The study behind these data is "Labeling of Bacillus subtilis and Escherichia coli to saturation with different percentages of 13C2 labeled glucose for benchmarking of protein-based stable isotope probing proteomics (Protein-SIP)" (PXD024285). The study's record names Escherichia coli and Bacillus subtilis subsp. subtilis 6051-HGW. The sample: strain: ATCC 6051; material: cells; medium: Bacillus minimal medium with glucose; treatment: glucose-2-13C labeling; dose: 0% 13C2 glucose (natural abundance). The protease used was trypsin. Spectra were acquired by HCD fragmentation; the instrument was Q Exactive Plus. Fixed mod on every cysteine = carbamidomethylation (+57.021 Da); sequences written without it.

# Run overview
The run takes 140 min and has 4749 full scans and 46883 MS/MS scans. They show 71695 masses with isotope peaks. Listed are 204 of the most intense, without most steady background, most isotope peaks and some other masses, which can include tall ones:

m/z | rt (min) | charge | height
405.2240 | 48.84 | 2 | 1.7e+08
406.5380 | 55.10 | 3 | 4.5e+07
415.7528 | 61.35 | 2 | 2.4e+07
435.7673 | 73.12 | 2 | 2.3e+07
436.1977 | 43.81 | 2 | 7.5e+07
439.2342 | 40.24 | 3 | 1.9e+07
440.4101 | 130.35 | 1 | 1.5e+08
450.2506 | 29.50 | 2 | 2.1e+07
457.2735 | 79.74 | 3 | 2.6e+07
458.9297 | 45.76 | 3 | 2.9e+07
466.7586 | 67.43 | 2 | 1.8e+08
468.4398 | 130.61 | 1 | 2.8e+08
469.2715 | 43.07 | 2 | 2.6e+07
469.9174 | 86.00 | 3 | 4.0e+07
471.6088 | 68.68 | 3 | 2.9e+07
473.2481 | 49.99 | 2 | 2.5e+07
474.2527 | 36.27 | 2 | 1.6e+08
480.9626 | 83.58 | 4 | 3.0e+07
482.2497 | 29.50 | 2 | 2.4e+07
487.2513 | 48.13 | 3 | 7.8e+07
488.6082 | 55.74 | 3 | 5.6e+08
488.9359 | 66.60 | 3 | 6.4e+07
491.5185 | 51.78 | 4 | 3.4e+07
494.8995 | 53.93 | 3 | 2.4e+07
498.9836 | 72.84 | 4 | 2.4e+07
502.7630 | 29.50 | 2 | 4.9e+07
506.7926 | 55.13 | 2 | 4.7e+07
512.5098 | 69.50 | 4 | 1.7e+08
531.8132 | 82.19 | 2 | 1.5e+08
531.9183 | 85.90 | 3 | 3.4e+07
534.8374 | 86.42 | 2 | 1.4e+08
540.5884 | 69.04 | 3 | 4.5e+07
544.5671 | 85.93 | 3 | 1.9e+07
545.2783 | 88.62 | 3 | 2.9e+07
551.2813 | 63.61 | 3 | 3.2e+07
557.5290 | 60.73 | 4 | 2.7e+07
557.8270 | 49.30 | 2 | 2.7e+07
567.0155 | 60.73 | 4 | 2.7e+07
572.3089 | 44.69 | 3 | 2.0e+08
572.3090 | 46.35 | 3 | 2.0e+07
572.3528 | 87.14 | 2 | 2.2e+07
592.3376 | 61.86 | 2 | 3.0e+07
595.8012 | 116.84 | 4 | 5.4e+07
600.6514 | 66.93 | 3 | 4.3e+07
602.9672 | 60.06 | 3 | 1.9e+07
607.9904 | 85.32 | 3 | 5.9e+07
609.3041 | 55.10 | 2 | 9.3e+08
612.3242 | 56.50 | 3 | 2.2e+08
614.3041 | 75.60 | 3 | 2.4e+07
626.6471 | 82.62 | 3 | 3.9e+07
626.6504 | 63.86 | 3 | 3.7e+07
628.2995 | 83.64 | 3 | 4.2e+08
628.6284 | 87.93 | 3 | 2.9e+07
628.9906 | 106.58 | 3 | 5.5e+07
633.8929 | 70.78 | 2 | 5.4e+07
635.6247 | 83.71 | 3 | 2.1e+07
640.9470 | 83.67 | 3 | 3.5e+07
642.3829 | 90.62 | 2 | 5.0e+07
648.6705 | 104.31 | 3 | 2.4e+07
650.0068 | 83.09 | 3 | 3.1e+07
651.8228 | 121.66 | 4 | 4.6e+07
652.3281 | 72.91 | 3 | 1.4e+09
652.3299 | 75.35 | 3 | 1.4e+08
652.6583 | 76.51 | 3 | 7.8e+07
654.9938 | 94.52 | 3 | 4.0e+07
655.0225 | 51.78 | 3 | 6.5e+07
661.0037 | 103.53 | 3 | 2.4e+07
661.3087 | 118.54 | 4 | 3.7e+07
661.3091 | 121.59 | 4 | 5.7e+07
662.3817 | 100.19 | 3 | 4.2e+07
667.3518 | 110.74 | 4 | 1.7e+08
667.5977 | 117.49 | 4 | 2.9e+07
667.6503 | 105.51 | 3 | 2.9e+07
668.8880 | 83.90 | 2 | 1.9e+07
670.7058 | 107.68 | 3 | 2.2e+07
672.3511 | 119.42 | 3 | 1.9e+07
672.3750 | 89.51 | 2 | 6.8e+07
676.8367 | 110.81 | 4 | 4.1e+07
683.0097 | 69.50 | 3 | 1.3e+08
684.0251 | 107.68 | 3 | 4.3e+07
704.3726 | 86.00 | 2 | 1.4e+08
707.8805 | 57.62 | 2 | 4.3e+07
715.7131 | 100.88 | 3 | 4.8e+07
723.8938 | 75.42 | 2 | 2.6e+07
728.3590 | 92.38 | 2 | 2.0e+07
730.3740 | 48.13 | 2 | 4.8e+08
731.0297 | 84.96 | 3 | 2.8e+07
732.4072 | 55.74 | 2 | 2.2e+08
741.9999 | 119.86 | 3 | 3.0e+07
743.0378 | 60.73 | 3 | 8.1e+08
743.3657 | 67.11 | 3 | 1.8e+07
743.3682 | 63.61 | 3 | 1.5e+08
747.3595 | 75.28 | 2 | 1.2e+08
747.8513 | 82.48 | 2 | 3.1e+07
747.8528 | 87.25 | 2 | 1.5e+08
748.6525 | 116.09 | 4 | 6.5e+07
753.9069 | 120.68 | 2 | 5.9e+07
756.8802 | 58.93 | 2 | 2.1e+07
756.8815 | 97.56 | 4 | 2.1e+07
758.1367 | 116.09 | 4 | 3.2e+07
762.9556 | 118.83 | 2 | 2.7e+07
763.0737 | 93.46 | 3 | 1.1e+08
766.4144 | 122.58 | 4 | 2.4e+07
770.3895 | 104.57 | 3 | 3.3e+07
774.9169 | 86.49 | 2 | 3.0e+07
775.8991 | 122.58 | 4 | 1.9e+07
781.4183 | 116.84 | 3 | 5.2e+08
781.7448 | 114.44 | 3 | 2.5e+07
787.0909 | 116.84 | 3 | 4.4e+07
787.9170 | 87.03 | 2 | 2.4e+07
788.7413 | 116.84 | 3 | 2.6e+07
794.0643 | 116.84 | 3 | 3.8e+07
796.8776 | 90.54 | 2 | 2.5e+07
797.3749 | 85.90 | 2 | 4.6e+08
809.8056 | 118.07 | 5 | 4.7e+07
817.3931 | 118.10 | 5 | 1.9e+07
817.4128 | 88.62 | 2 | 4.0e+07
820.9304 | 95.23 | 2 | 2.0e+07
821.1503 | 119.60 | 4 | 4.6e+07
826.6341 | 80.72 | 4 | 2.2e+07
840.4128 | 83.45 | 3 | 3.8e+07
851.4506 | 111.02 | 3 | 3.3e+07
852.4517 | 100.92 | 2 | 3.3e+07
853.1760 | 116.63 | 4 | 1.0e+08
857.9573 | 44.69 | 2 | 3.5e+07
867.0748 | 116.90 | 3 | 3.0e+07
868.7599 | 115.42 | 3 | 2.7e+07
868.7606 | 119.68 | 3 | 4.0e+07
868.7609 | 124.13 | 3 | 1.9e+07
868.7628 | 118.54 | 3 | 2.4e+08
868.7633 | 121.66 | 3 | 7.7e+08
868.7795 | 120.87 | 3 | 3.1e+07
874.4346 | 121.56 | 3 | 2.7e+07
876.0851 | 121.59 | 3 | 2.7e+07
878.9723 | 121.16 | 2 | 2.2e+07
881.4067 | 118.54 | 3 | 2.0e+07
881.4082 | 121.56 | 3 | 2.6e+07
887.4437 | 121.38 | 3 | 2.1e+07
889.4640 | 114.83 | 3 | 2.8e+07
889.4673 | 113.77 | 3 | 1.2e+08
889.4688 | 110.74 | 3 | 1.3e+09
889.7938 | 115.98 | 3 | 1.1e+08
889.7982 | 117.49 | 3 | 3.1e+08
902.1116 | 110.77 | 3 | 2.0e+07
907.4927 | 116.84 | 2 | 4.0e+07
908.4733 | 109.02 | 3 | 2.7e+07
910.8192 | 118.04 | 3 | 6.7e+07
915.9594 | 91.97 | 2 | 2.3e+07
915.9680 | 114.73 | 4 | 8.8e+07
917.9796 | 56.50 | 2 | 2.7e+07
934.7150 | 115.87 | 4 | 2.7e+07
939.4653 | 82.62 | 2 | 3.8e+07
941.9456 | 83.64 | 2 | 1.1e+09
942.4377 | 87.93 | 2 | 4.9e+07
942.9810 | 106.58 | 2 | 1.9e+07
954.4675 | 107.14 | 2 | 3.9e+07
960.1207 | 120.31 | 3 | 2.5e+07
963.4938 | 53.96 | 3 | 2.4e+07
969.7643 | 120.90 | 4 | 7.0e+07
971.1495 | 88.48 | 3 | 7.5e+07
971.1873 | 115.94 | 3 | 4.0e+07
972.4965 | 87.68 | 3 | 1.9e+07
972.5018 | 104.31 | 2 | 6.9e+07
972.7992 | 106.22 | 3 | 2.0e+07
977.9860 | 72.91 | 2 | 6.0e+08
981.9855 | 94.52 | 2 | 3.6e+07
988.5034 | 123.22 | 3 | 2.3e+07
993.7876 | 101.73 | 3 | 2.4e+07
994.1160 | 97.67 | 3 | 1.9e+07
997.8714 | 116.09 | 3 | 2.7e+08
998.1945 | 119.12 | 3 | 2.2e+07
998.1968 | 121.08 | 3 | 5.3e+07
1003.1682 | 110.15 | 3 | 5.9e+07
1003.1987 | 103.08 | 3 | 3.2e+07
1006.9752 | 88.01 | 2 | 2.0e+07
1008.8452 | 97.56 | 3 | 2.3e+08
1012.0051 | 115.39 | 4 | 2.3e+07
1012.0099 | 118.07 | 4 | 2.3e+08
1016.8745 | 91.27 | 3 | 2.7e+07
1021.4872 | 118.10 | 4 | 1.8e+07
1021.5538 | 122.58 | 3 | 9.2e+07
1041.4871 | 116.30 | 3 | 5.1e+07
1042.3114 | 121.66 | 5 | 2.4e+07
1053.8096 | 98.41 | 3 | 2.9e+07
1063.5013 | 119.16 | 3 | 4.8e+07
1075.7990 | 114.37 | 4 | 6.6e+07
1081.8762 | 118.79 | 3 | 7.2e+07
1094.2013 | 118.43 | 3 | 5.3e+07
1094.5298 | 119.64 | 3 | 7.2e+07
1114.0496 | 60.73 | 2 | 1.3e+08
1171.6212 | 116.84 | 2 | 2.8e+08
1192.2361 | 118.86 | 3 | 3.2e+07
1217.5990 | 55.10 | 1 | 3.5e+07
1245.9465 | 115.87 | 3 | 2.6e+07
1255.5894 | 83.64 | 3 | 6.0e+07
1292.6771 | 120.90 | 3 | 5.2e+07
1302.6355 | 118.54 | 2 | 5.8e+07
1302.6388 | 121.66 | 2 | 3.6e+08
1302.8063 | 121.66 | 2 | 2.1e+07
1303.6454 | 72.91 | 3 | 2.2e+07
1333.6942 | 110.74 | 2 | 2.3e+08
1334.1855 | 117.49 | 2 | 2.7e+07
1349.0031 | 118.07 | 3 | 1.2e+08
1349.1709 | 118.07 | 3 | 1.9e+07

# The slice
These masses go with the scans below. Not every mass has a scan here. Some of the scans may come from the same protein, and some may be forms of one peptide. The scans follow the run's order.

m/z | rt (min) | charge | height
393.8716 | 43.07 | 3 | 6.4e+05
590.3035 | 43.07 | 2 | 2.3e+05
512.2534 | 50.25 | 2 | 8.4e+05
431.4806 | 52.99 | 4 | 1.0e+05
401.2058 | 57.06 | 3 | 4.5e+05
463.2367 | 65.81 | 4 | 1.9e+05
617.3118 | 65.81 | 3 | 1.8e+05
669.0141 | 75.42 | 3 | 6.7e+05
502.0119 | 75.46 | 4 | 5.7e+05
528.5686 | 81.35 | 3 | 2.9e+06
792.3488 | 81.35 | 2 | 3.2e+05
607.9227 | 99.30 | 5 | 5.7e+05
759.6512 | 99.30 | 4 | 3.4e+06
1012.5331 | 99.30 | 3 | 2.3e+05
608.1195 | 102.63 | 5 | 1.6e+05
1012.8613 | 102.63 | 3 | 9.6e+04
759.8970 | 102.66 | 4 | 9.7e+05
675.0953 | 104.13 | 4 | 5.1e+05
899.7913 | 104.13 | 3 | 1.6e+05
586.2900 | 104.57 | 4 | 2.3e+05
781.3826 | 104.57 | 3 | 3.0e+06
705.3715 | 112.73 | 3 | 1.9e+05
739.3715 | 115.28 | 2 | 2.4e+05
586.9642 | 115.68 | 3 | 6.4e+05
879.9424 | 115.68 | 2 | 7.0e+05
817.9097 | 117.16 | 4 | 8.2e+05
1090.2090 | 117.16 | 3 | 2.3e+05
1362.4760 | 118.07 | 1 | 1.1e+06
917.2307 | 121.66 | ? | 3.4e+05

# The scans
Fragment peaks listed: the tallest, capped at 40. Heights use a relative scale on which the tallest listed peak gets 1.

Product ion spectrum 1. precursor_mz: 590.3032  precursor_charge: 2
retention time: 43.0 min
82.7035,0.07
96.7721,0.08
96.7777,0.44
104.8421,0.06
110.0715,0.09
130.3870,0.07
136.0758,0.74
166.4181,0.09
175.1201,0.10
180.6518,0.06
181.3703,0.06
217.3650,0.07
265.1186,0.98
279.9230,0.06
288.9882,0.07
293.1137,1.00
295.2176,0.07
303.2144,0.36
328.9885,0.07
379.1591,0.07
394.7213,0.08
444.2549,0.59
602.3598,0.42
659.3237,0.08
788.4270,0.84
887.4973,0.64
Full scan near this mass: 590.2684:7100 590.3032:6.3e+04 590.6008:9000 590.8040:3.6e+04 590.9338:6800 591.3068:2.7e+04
Peaks accounted for:
y1 +R: 175.1201
y2 +K: 303.2144
y5 +GIE: 602.3598
y7 +GE: 788.4270
y7++: 394.7213
y8 +V: 887.4973
y8++: 444.2549
b2 +YE: 293.1137
a2: 265.1186
imm. Y: 136.0758
Possible identities:
* YEVGEGIEKR | firm

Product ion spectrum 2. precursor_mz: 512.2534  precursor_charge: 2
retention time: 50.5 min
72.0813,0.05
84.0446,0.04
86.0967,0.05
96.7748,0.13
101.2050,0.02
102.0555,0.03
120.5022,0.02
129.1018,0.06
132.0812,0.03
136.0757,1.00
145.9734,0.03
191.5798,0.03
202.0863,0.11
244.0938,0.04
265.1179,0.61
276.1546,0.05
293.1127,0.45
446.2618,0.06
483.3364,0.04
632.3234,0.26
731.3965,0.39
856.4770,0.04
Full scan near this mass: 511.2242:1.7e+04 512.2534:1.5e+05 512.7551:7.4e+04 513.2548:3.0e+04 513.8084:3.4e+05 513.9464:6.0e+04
Relative to scan 1, this peptide measures about 156.10 Da lighter. The peaks in common include that scan's b2. Shifted by that mass: scan 1's y5 to 446.2618 (y4 here), y7 to 632.3234 (y6 here), y8 to 731.3965 (y7 here).
Peaks accounted for:
y2 +EK: 276.1546
y4 +GI: 446.2618
y6 +GE: 632.3234
y7 +V: 731.3965
b2 +YE: 293.1127
y1-H2O: 129.1018
a2: 265.1179
int GEG: 244.0938
imm. V: 72.0813
imm. E-H2O: 84.0446
imm. L/I: 86.0967
imm. E: 102.0555
imm. Y: 136.0757
Possible identities:
* YEVGEGIEK | firm

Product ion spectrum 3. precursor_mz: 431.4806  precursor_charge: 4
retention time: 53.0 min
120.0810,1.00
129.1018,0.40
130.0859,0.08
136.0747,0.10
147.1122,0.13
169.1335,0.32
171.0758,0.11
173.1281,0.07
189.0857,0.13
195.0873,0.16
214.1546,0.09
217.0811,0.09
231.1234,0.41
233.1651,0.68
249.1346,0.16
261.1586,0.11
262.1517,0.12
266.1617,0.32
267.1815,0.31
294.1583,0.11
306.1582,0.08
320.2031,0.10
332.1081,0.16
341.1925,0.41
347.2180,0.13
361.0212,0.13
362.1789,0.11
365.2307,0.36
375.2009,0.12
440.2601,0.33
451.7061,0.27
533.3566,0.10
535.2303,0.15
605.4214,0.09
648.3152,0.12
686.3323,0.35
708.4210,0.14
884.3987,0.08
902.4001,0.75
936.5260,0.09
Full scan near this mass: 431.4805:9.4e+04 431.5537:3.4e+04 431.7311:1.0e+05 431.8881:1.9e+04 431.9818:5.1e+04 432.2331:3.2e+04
Peaks accounted for:
y1 +K: 147.1122
y3 +GH: 341.1925
y4 +V: 440.2601
y6 +DM: 686.3323
y8 +SE: 902.4001
y8++: 451.7061
b2 +KH: 266.1617
b3 +V: 365.2307
b6 +PVF: 708.4210
y1-H2O: 129.1018
y1-NH3: 130.0859
y8-H2O: 884.3987
b2-NH3: 249.1346
b3-H2O: 347.2180
int SE-CO: 189.0857
int GH: 195.0873
int SE: 217.0811
int FI-CO: 233.1651
int FI: 261.1586
int VGH: 294.1583
int SED: 332.1081
imm. F: 120.0810
Possible identities:
* KHVPVFISEDMVGHK | firm

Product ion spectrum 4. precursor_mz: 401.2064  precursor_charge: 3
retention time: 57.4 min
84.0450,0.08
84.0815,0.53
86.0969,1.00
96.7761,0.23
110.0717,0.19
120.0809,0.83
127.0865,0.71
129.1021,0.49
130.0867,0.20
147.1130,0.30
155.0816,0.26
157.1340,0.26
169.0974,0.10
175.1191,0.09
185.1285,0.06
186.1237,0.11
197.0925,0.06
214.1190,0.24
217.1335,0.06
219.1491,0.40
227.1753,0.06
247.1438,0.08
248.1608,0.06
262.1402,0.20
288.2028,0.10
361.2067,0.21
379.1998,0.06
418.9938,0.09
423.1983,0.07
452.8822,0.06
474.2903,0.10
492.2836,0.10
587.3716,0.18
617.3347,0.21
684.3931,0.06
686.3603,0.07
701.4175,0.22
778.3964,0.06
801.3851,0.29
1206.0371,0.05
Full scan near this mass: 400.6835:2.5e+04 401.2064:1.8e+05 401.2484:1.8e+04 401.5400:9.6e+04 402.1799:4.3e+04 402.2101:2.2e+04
Peaks accounted for:
y1 +K: 147.1130
y2 +T: 248.1608
y3 +M: 379.1998
y4 +L: 492.2836
y6 +GH: 686.3603
y7 +D: 801.3851
b2 +GP: 155.0816
y1-H2O: 129.1021
y1-NH3: 130.0867
a2: 127.0865
int FV-CO: 219.1491
int FV: 247.1438
int DGHL: 423.1983
imm. K-NH3: 84.0815
imm. L/I: 86.0969
imm. H: 110.0717
imm. F: 120.0809
Possible identities:
* GPFVDGHLMTK | firm

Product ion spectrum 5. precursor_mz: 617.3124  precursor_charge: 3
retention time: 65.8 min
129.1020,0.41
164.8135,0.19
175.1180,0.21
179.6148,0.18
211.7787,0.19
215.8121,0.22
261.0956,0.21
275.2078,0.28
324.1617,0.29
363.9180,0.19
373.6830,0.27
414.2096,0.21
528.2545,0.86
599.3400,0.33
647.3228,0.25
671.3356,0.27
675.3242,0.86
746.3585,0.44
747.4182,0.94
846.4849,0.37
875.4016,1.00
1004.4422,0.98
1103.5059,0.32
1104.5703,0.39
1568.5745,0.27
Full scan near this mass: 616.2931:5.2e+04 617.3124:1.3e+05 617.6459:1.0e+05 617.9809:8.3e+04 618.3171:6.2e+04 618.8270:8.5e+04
Peaks accounted for:
y2 +KK: 275.2078
y6: 747.4182
y7 +V: 846.4849
y9 +EE: 1104.5703
b3 +RQE: 414.2096
b4 +N: 528.2545
b5 +F: 675.3242
b6 +A: 746.3585
b6++: 373.6830
b7 +E: 875.4016
b8 +E: 1004.4422
b9 +V: 1103.5059
y1-H2O: 129.1020
a5: 647.3228
Possible identities:
* RQENFAEEVMNQVKK | firm

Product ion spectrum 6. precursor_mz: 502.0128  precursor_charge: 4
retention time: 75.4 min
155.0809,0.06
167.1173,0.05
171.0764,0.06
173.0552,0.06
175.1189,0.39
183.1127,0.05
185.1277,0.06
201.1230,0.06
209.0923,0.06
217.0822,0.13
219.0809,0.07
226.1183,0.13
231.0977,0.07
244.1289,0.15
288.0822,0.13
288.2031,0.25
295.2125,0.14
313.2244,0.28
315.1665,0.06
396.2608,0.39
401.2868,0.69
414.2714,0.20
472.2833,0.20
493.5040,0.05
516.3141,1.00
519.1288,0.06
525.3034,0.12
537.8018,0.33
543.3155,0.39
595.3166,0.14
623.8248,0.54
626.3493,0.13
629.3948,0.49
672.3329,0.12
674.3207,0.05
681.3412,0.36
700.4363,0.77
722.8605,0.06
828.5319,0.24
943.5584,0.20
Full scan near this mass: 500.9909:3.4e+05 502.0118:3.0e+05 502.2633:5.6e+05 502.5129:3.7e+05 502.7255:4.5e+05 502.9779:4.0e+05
Peaks accounted for:
y1 +R: 175.1189
y2 +L: 288.2031
y3 +L: 401.2868
y4 +D: 516.3141
y5 +I: 629.3948
y6 +A: 700.4363
y7 +K: 828.5319
y8 +D: 943.5584
y8++: 472.2833
y9++ +M: 537.8018
y10++ +D: 595.3166
y11++ +G: 623.8248
y12++ +D: 681.3412
b3 +KAL: 313.2244
b4 +T: 414.2714
b5 +E: 543.3155
y12-H2O++: 672.3329
y13-H2O++: 722.8605
b2-NH3: 183.1127
b3-H2O: 295.2125
b4-H2O: 396.2608
b5-H2O: 525.3034
b6-H2O: 626.3493
int DG: 173.0552
int AL: 185.1277
int TD: 217.0822
int TE: 231.0977
int DK: 244.1289
int DGD: 288.0822
int DKA: 315.1665
Possible identities:
* KALTETDGDMDKAIDLLR | firm

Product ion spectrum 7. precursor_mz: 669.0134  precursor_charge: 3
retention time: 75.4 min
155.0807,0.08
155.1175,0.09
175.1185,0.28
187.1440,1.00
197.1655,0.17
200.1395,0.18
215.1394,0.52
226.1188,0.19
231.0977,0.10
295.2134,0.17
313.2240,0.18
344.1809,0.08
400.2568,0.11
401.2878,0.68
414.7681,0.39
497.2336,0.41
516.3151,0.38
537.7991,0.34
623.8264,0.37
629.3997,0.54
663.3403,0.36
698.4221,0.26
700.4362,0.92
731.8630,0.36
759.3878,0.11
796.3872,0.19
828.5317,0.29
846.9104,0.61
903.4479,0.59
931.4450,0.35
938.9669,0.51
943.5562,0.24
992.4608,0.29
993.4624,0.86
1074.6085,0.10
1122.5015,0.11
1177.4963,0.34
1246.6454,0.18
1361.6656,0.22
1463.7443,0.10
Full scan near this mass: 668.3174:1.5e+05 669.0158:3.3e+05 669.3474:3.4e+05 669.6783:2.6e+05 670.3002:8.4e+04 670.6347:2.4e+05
Same neutral mass as scan 6, at another charge and at about the same time. Shared peaks include that scan's y3, y4, y5, y6, y7, y8, y9++ and y11++.
Peaks accounted for:
y1 +R: 175.1185
y3 +LL: 401.2878
y4 +D: 516.3151
y5 +I: 629.3997
y6 +A: 700.4362
y7 +K: 828.5317
y7++: 414.7681
y8 +D: 943.5562
y9 +M: 1074.6085
y9++: 537.7991
y11 +GD: 1246.6454
y11++: 623.8264
y12 +D: 1361.6656
y13++ +T: 731.8630
y14++ +E: 796.3872
y15++ +T: 846.9104
y16++ +L: 903.4479
y17++ +A: 938.9669
b2 +KA: 200.1395
b3 +L: 313.2240
b7: 759.3878
b9 +GD: 931.4450
b11 +MD: 1177.4963
b3-H2O: 295.2134
p-NH3+++: 663.3403
int LT-CO: 187.1440
int LT: 215.1394
int TE: 231.0977
int LTE: 344.1809
Possible identities:
* KALTETDGDMDKAIDLLR | firm

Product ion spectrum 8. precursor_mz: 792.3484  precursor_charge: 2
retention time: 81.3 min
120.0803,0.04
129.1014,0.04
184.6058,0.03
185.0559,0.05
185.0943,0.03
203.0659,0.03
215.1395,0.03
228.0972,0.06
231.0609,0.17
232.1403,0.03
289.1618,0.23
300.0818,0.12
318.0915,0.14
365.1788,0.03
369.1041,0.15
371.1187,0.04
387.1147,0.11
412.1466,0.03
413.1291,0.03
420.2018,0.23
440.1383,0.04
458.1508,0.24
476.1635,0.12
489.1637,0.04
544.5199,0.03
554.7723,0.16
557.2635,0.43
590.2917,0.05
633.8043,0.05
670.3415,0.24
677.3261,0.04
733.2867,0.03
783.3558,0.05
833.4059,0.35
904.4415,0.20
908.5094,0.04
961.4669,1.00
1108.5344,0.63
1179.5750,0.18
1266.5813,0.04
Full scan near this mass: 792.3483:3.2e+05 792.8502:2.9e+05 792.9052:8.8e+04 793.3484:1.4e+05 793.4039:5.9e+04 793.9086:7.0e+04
Peaks accounted for:
y2 +GR: 232.1403
y3 +G: 289.1618
y4 +M: 420.2018
y5 +H: 557.2635
y6 +L: 670.3415
y7 +Y: 833.4059
y8 +A: 904.4415
y9 +G: 961.4669
y10 +F: 1108.5344
y10++: 554.7723
y11 +A: 1179.5750
y11++: 590.2917
y12++ +S: 633.8043
y13++ +S: 677.3261
b2 +DD: 231.0609
b3 +S: 318.0915
b5 +SA: 476.1635
b3-H2O: 300.0818
b4-H2O: 387.1147
b5-H2O: 458.1508
b8-H2O: 733.2867
a2: 203.0659
p-H2O++: 783.3558
imm. F: 120.0803
Possible identities:
* DDSSAFGAYLHMGGR | firm

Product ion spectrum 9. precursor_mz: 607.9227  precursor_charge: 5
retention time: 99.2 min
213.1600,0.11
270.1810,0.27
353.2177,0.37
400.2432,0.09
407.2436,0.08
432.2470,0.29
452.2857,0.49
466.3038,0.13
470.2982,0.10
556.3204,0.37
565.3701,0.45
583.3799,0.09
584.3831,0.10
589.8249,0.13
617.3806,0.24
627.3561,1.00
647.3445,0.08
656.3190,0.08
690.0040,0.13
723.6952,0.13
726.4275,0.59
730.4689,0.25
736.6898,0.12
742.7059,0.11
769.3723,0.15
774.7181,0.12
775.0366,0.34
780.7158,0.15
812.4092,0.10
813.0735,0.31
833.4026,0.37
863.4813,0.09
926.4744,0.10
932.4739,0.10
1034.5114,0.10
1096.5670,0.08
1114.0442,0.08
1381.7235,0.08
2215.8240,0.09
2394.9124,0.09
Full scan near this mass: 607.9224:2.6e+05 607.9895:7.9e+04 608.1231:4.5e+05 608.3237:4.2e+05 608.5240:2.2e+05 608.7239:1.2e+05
Peaks accounted for:
y5: 556.3204
y6 +A: 627.3561
y7 +V: 726.4275
y8 +H: 863.4813
y8++: 432.2470
y11++ +IAM: 589.8249
y12++ +D: 647.3445
y17++: 926.4744
y18+++ +D: 656.3190
y19++ +T: 1034.5114
y19+++: 690.0040
y20+++ +T: 723.6952
y21+++ +G: 742.7059
y22+++ +N: 780.7158
b3 +IGV: 270.1810
b6 +LTV: 583.3799
b5-H2O: 466.3038
b6-H2O: 565.3701
int VL: 213.1600
Possible identities:
* IGVLTVLNGTTDEETAKDIAMHVAAVNPR | firm
Probably co-isolated: HGIVPIICVGETLEER [z=3] - b4 407.2436, b6 617.3806, y7 833.4026, y8 932.4739

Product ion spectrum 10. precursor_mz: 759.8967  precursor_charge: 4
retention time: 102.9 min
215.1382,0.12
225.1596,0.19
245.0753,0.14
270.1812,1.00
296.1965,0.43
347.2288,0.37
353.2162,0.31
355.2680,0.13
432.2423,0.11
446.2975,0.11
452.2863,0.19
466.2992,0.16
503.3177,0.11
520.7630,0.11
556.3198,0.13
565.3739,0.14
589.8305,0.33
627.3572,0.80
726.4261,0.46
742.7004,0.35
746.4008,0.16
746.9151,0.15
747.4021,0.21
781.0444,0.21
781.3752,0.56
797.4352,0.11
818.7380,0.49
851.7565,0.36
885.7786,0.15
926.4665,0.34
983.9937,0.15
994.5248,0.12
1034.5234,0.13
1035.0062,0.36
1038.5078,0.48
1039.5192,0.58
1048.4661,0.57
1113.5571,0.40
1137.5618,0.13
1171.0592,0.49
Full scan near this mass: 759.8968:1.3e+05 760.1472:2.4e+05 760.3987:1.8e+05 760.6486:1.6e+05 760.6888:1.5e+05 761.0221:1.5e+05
Compared with scan 9, the neutral mass is about 0.98 Da heavier. Shared peaks include scan 9's y5, y6, y7, y8++, y11++, y17++, y19++ and y21+++. Moved by the same mass, divided by the ion's charge: scan 9's y22+++ to 781.0444.
Peaks accounted for:
y5: 556.3198
y6 +A: 627.3572
y7 +V: 726.4261
y8++ +H: 432.2423
y9 +M: 994.5248
y11++ +IA: 589.8305
y14++ +AKD: 746.9151
y15++ +T: 797.4352
y17++ +EE: 926.4665
y18++ +D: 983.9937
y19++ +T: 1034.5234
y21++ +GT: 1113.5571
y21+++: 742.7004
y22++ +N(+0.98): 1171.0592
y22+++: 781.0444
y23+++ +L: 818.7380
y24+++ +V: 851.7565
b3 +IGV: 270.1812
b5-H2O: 466.2992
b6-H2O: 565.3739
int LT: 215.1382
int DE: 245.0753
y22+++ isotope: 781.3752
Possible identities:
* IGVLTVLN(+0.98)GTTDEETAKDIAMHVAAVNPR | good

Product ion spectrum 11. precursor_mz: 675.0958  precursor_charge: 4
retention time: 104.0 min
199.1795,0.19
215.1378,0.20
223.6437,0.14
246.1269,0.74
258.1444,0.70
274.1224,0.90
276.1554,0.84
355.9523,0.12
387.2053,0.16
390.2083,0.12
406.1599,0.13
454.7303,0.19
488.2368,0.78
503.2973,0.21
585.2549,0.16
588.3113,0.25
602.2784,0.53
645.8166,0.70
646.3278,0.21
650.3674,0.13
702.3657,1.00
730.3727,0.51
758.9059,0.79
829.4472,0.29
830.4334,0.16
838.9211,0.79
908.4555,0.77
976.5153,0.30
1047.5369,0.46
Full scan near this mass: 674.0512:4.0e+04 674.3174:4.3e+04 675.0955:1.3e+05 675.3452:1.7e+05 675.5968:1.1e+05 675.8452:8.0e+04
Peaks accounted for:
y2 +EK: 276.1554
y4 +PD: 488.2368
y5 +N: 602.2784
y6 +K: 730.3727
y7 +V: 829.4472
y8 +F: 976.5153
y9 +A: 1047.5369
y10++ +Q: 588.3113
y11++ +D: 645.8166
y12++ +L: 702.3657
y13++ +L: 758.9059
y14++ +C: 838.9211
b4: 503.2973
b5 +F: 650.3674
b6++ +E: 390.2083
b7 +E: 908.4555
b7++: 454.7303
y2-H2O: 258.1444
y5-NH3: 585.2549
int IC-CO: 246.1269
int IC: 274.1224
int ICL: 387.2053
int FEE: 406.1599
Possible identities:
* LNKFFEEICLLDQAFVKNPDEK | firm

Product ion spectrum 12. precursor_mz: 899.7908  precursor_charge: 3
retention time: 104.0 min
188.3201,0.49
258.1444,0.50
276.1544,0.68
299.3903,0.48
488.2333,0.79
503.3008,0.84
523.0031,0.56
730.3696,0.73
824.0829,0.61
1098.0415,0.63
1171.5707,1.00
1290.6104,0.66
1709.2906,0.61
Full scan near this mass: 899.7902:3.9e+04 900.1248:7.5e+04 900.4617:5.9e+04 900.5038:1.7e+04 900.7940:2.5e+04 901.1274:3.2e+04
Same neutral mass as scan 11, at another charge and at about the same time. Shared peaks include that scan's b4, y2, y4 and y6.
Peaks accounted for:
y2 +EK: 276.1544
y4 +PD: 488.2333
y6 +KN: 730.3696
y11: 1290.6104
y18++: 1098.0415
y19++ +F: 1171.5707
y20+++ +K: 824.0829
b4: 503.3008
y2-H2O: 258.1444
Possible identities:
* LNKFFEEICLLDQAFVKNPDEK | good

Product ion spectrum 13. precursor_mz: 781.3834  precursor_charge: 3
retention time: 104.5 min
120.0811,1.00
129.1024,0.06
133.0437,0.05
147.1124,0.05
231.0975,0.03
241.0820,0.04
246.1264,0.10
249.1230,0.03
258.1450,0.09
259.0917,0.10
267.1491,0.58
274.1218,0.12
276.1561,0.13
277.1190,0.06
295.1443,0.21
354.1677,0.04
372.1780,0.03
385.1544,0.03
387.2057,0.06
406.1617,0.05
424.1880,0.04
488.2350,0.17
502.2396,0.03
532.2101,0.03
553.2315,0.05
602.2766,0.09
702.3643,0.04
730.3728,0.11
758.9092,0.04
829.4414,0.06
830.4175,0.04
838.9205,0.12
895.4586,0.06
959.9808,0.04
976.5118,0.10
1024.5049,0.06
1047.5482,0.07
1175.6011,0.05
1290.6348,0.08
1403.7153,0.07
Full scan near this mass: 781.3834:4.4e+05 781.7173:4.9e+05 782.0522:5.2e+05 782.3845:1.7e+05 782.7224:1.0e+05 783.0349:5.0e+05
Compared with scan 12, this peptide measures about 355.22 Da lighter. The peaks in common include that scan's y2, y4, y6 and y11.
Peaks accounted for:
y1 +K: 147.1124
y2 +E: 276.1561
y4 +PD: 488.2350
y5 +N: 602.2766
y6 +K: 730.3728
y7 +V: 829.4414
y8 +F: 976.5118
y9 +A: 1047.5482
y10 +Q: 1175.6011
y11 +D: 1290.6348
y12 +L: 1403.7153
y12++: 702.3643
y13++ +L: 758.9092
y14++ +C: 838.9205
y15++ +I: 895.4586
y16++ +E: 959.9808
y17++ +E: 1024.5049
b2 +FF: 295.1443
b3 +E: 424.1880
b4 +E: 553.2315
y1-H2O: 129.1024
y2-H2O: 258.1450
a2: 267.1491
int EE-CO: 231.0975
int EE-H2O: 241.0820
int IC-CO: 246.1264
int FE-CO: 249.1230
int EE: 259.0917
int IC: 274.1218
int FE: 277.1190
int EEI-H2O: 354.1677
int EEI: 372.1780
int ICL: 387.2057
int FEE: 406.1617
int EEIC: 532.2101
imm. F: 120.0811
imm. C(cam): 133.0437
Possible identities:
* FFEEICLLDQAFVKNPDEK | firm

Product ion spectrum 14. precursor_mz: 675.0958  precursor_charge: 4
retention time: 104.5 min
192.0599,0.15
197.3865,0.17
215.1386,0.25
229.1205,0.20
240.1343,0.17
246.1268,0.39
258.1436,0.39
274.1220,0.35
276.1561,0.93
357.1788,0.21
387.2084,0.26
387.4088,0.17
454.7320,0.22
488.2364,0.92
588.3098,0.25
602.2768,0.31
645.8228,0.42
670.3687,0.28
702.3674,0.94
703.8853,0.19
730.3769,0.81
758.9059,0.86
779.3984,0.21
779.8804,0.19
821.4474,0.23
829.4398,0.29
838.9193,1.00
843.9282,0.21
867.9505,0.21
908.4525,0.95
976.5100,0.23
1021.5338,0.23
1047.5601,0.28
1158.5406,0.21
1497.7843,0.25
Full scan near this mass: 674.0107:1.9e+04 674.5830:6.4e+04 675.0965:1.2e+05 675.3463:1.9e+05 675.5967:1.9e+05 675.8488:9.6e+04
Same precursor as scan 11. Shared peaks include scan 11's y7, y8, y9, y10++, y11++, y12++, y13++ and y14++.
Peaks accounted for:
y2 +EK: 276.1561
y4 +PD: 488.2364
y5 +N: 602.2768
y6 +K: 730.3769
y7 +V: 829.4398
y8 +F: 976.5100
y9 +A: 1047.5601
y10++ +Q: 588.3098
y11++ +D: 645.8228
y12++ +L: 702.3674
y13++ +L: 758.9059
y14++ +C: 838.9193
b6: 779.3984
b7 +E: 908.4525
b7++: 454.7320
b8 +I: 1021.5338
y2-H2O: 258.1436
y6-NH3++: 357.1788
int LD: 229.1205
int IC-CO: 246.1268
int IC: 274.1220
int ICL: 387.2084
Possible identities:
* LNKFFEEICLLDQAFVKNPDEK | firm

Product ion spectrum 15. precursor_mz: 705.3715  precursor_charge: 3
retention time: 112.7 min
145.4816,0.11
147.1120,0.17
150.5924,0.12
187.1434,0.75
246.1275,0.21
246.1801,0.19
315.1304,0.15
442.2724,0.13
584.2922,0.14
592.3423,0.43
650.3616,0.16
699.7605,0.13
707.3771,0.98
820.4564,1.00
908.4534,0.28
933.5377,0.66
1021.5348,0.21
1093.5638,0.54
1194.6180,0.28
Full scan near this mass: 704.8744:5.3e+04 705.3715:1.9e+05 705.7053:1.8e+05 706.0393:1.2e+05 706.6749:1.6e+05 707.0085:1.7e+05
Against scan 11, this peptide measures about 583.26 Da lighter. The peaks in common include that scan's b5 and b7. Shifted by that mass: that scan's y6 to 147.1120 (y1 here), y7 to 246.1801 (y2 here).
Peaks accounted for:
y1 +K: 147.1120
y2 +V: 246.1801
y5 +QAF: 592.3423
y6 +D: 707.3771
y7 +L: 820.4564
y8 +L: 933.5377
y9 +C: 1093.5638
b5: 650.3616
b7 +EE: 908.4534
b8 +I: 1021.5348
int DQA: 315.1304
Possible identities:
* LNKFFEEICLLDQAFVK | firm

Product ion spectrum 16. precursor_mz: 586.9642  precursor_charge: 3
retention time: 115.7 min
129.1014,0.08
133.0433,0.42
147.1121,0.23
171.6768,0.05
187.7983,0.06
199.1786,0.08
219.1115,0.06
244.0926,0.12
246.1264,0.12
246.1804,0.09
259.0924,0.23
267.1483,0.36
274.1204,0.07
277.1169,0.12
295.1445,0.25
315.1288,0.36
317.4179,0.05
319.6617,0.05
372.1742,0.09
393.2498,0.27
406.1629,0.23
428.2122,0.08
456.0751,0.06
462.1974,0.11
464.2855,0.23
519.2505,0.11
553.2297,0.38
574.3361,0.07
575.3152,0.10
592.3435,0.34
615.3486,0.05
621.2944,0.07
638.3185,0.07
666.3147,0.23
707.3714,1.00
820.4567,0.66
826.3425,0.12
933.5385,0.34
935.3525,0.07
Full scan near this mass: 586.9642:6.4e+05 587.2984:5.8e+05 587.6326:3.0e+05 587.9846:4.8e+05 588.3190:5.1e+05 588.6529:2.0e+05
Against scan 15, the neutral mass is about 355.22 Da lighter. The peaks in common include scan 15's y1, y2, y5, y6, y7 and y8. Shifted by that mass: that scan's b5 to 295.1445 (b2 here), b7 to 553.2297 (b4 here), b8 to 666.3147 (b5 here).
Peaks accounted for:
y1 +K: 147.1121
y2 +V: 246.1804
y3 +F: 393.2498
y4 +A: 464.2855
y5 +Q: 592.3435
y6 +D: 707.3714
y7 +L: 820.4567
y8 +L: 933.5385
b2 +FF: 295.1445
b4 +EE: 553.2297
b5 +I: 666.3147
b6 +C: 826.3425
y1-H2O: 129.1014
y5-NH3: 575.3152
a2: 267.1483
a5: 638.3185
int AF: 219.1115
int DQ: 244.0926
int IC-CO: 246.1264
int EE: 259.0924
int IC: 274.1204
int FE: 277.1169
int DQA: 315.1288
int EEI: 372.1742
int FEE: 406.1629
int LDQA: 428.2122
int DQAF: 462.1974
imm. C(cam): 133.0433
Possible identities:
* FFEEICLLDQAFVK | firm

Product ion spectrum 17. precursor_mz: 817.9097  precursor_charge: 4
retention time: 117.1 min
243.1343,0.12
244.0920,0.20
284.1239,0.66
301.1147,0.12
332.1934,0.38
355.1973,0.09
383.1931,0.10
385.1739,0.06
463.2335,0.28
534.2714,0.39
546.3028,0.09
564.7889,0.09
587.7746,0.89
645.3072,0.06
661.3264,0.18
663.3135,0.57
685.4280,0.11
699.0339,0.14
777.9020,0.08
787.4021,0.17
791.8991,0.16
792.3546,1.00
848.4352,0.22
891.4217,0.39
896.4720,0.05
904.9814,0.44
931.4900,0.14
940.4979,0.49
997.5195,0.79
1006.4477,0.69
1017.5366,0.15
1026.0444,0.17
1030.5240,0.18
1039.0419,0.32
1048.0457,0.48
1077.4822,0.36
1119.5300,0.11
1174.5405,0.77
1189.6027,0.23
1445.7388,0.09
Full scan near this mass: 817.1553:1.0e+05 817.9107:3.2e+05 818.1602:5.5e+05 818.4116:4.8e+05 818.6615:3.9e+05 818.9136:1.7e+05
Peaks accounted for:
y3 +GQK: 332.1934
y4 +M: 463.2335
y5 +A: 534.2714
y6 +E: 663.3135
y7 +E: 792.3546
y8 +V: 891.4217
y9 +D: 1006.4477
y10 +A: 1077.4822
y11 +P: 1174.5405
y11++: 587.7746
b2 +NE: 244.0920
b3 +G: 301.1147
b8: 931.4900
b13: 1445.7388
b14++ +H: 791.8991
b15++ +L: 848.4352
b16++ +L: 904.9814
b17++ +A: 940.4979
b18++ +N: 997.5195
b19++ +T: 1048.0457
b19+++: 699.0339
b22++ +PAD: 1189.6027
y6-H2O: 645.3072
b10-H2O++: 564.7889
b16-NH3++: 896.4720
b19-H2O++: 1039.0419
int EL: 243.1343
int PAD: 284.1239
int PADV: 383.1931
int TPAD: 385.1739
Possible identities:
* NEGFKELLNTLADHLLANTPADVEEAMGQK | firm

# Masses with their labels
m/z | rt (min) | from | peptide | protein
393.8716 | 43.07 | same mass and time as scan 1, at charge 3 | YEVGEGIEKR | tsf
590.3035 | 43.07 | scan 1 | YEVGEGIEKR | tsf
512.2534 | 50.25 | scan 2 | YEVGEGIEK | tsf
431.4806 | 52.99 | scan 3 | KHVPVFISEDMVGHK | rpsS
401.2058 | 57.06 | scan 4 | GPFVDGHLMTK | rpsS
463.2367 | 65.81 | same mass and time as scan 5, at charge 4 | RQENFAEEVMNQVKK | tsf
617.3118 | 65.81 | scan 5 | RQENFAEEVMNQVKK | tsf
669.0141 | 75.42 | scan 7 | KALTETDGDMDKAIDLLR | tsf
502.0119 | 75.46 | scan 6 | KALTETDGDMDKAIDLLR | tsf
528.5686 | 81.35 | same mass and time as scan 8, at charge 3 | DDSSAFGAYLHMGGR | tsf
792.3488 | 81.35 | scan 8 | DDSSAFGAYLHMGGR | tsf
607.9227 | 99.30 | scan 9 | IGVLTVLNGTTDEETAKDIAMHVAAVNPR | tsf
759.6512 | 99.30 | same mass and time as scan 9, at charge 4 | IGVLTVLNGTTDEETAKDIAMHVAAVNPR | tsf
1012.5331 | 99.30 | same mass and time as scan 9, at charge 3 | IGVLTVLNGTTDEETAKDIAMHVAAVNPR | tsf
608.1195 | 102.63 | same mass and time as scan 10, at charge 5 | IGVLTVLN(+0.98)GTTDEETAKDIAMHVAAVNPR | tsf
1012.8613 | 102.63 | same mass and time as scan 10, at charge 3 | IGVLTVLN(+0.98)GTTDEETAKDIAMHVAAVNPR | tsf
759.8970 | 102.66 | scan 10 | IGVLTVLN(+0.98)GTTDEETAKDIAMHVAAVNPR | tsf
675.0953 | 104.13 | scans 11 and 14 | LNKFFEEICLLDQAFVKNPDEK | tsf
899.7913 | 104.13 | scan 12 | LNKFFEEICLLDQAFVKNPDEK | tsf
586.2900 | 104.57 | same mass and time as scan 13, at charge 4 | FFEEICLLDQAFVKNPDEK | tsf
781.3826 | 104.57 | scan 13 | FFEEICLLDQAFVKNPDEK | tsf
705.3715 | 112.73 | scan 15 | LNKFFEEICLLDQAFVK | tsf
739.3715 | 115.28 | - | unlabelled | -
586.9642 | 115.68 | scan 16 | FFEEICLLDQAFVK | tsf
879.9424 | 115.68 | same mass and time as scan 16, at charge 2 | FFEEICLLDQAFVK | tsf
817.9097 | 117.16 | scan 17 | NEGFKELLNTLADHLLANTPADVEEAMGQK | tsf
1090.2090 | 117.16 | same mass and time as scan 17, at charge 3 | NEGFKELLNTLADHLLANTPADVEEAMGQK | tsf
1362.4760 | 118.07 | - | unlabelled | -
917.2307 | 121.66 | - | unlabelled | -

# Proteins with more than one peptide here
- Scans 1, 2, 5, 6, 7, 8, 9, 10, 11, 12, 13, 14, 15, 16 and 17: 11 peptides of Elongation factor Ts (tsf, P80700). These scans cover residues 24-41, 85-114, 147-190, 231-252 and 270-293 of its 293 residues.
- Scans 3 and 4: 2 peptides of Small ribosomal subunit protein uS19 (rpsS, P21476). These scans cover residues 8-18 and 56-70 of its 92 residues.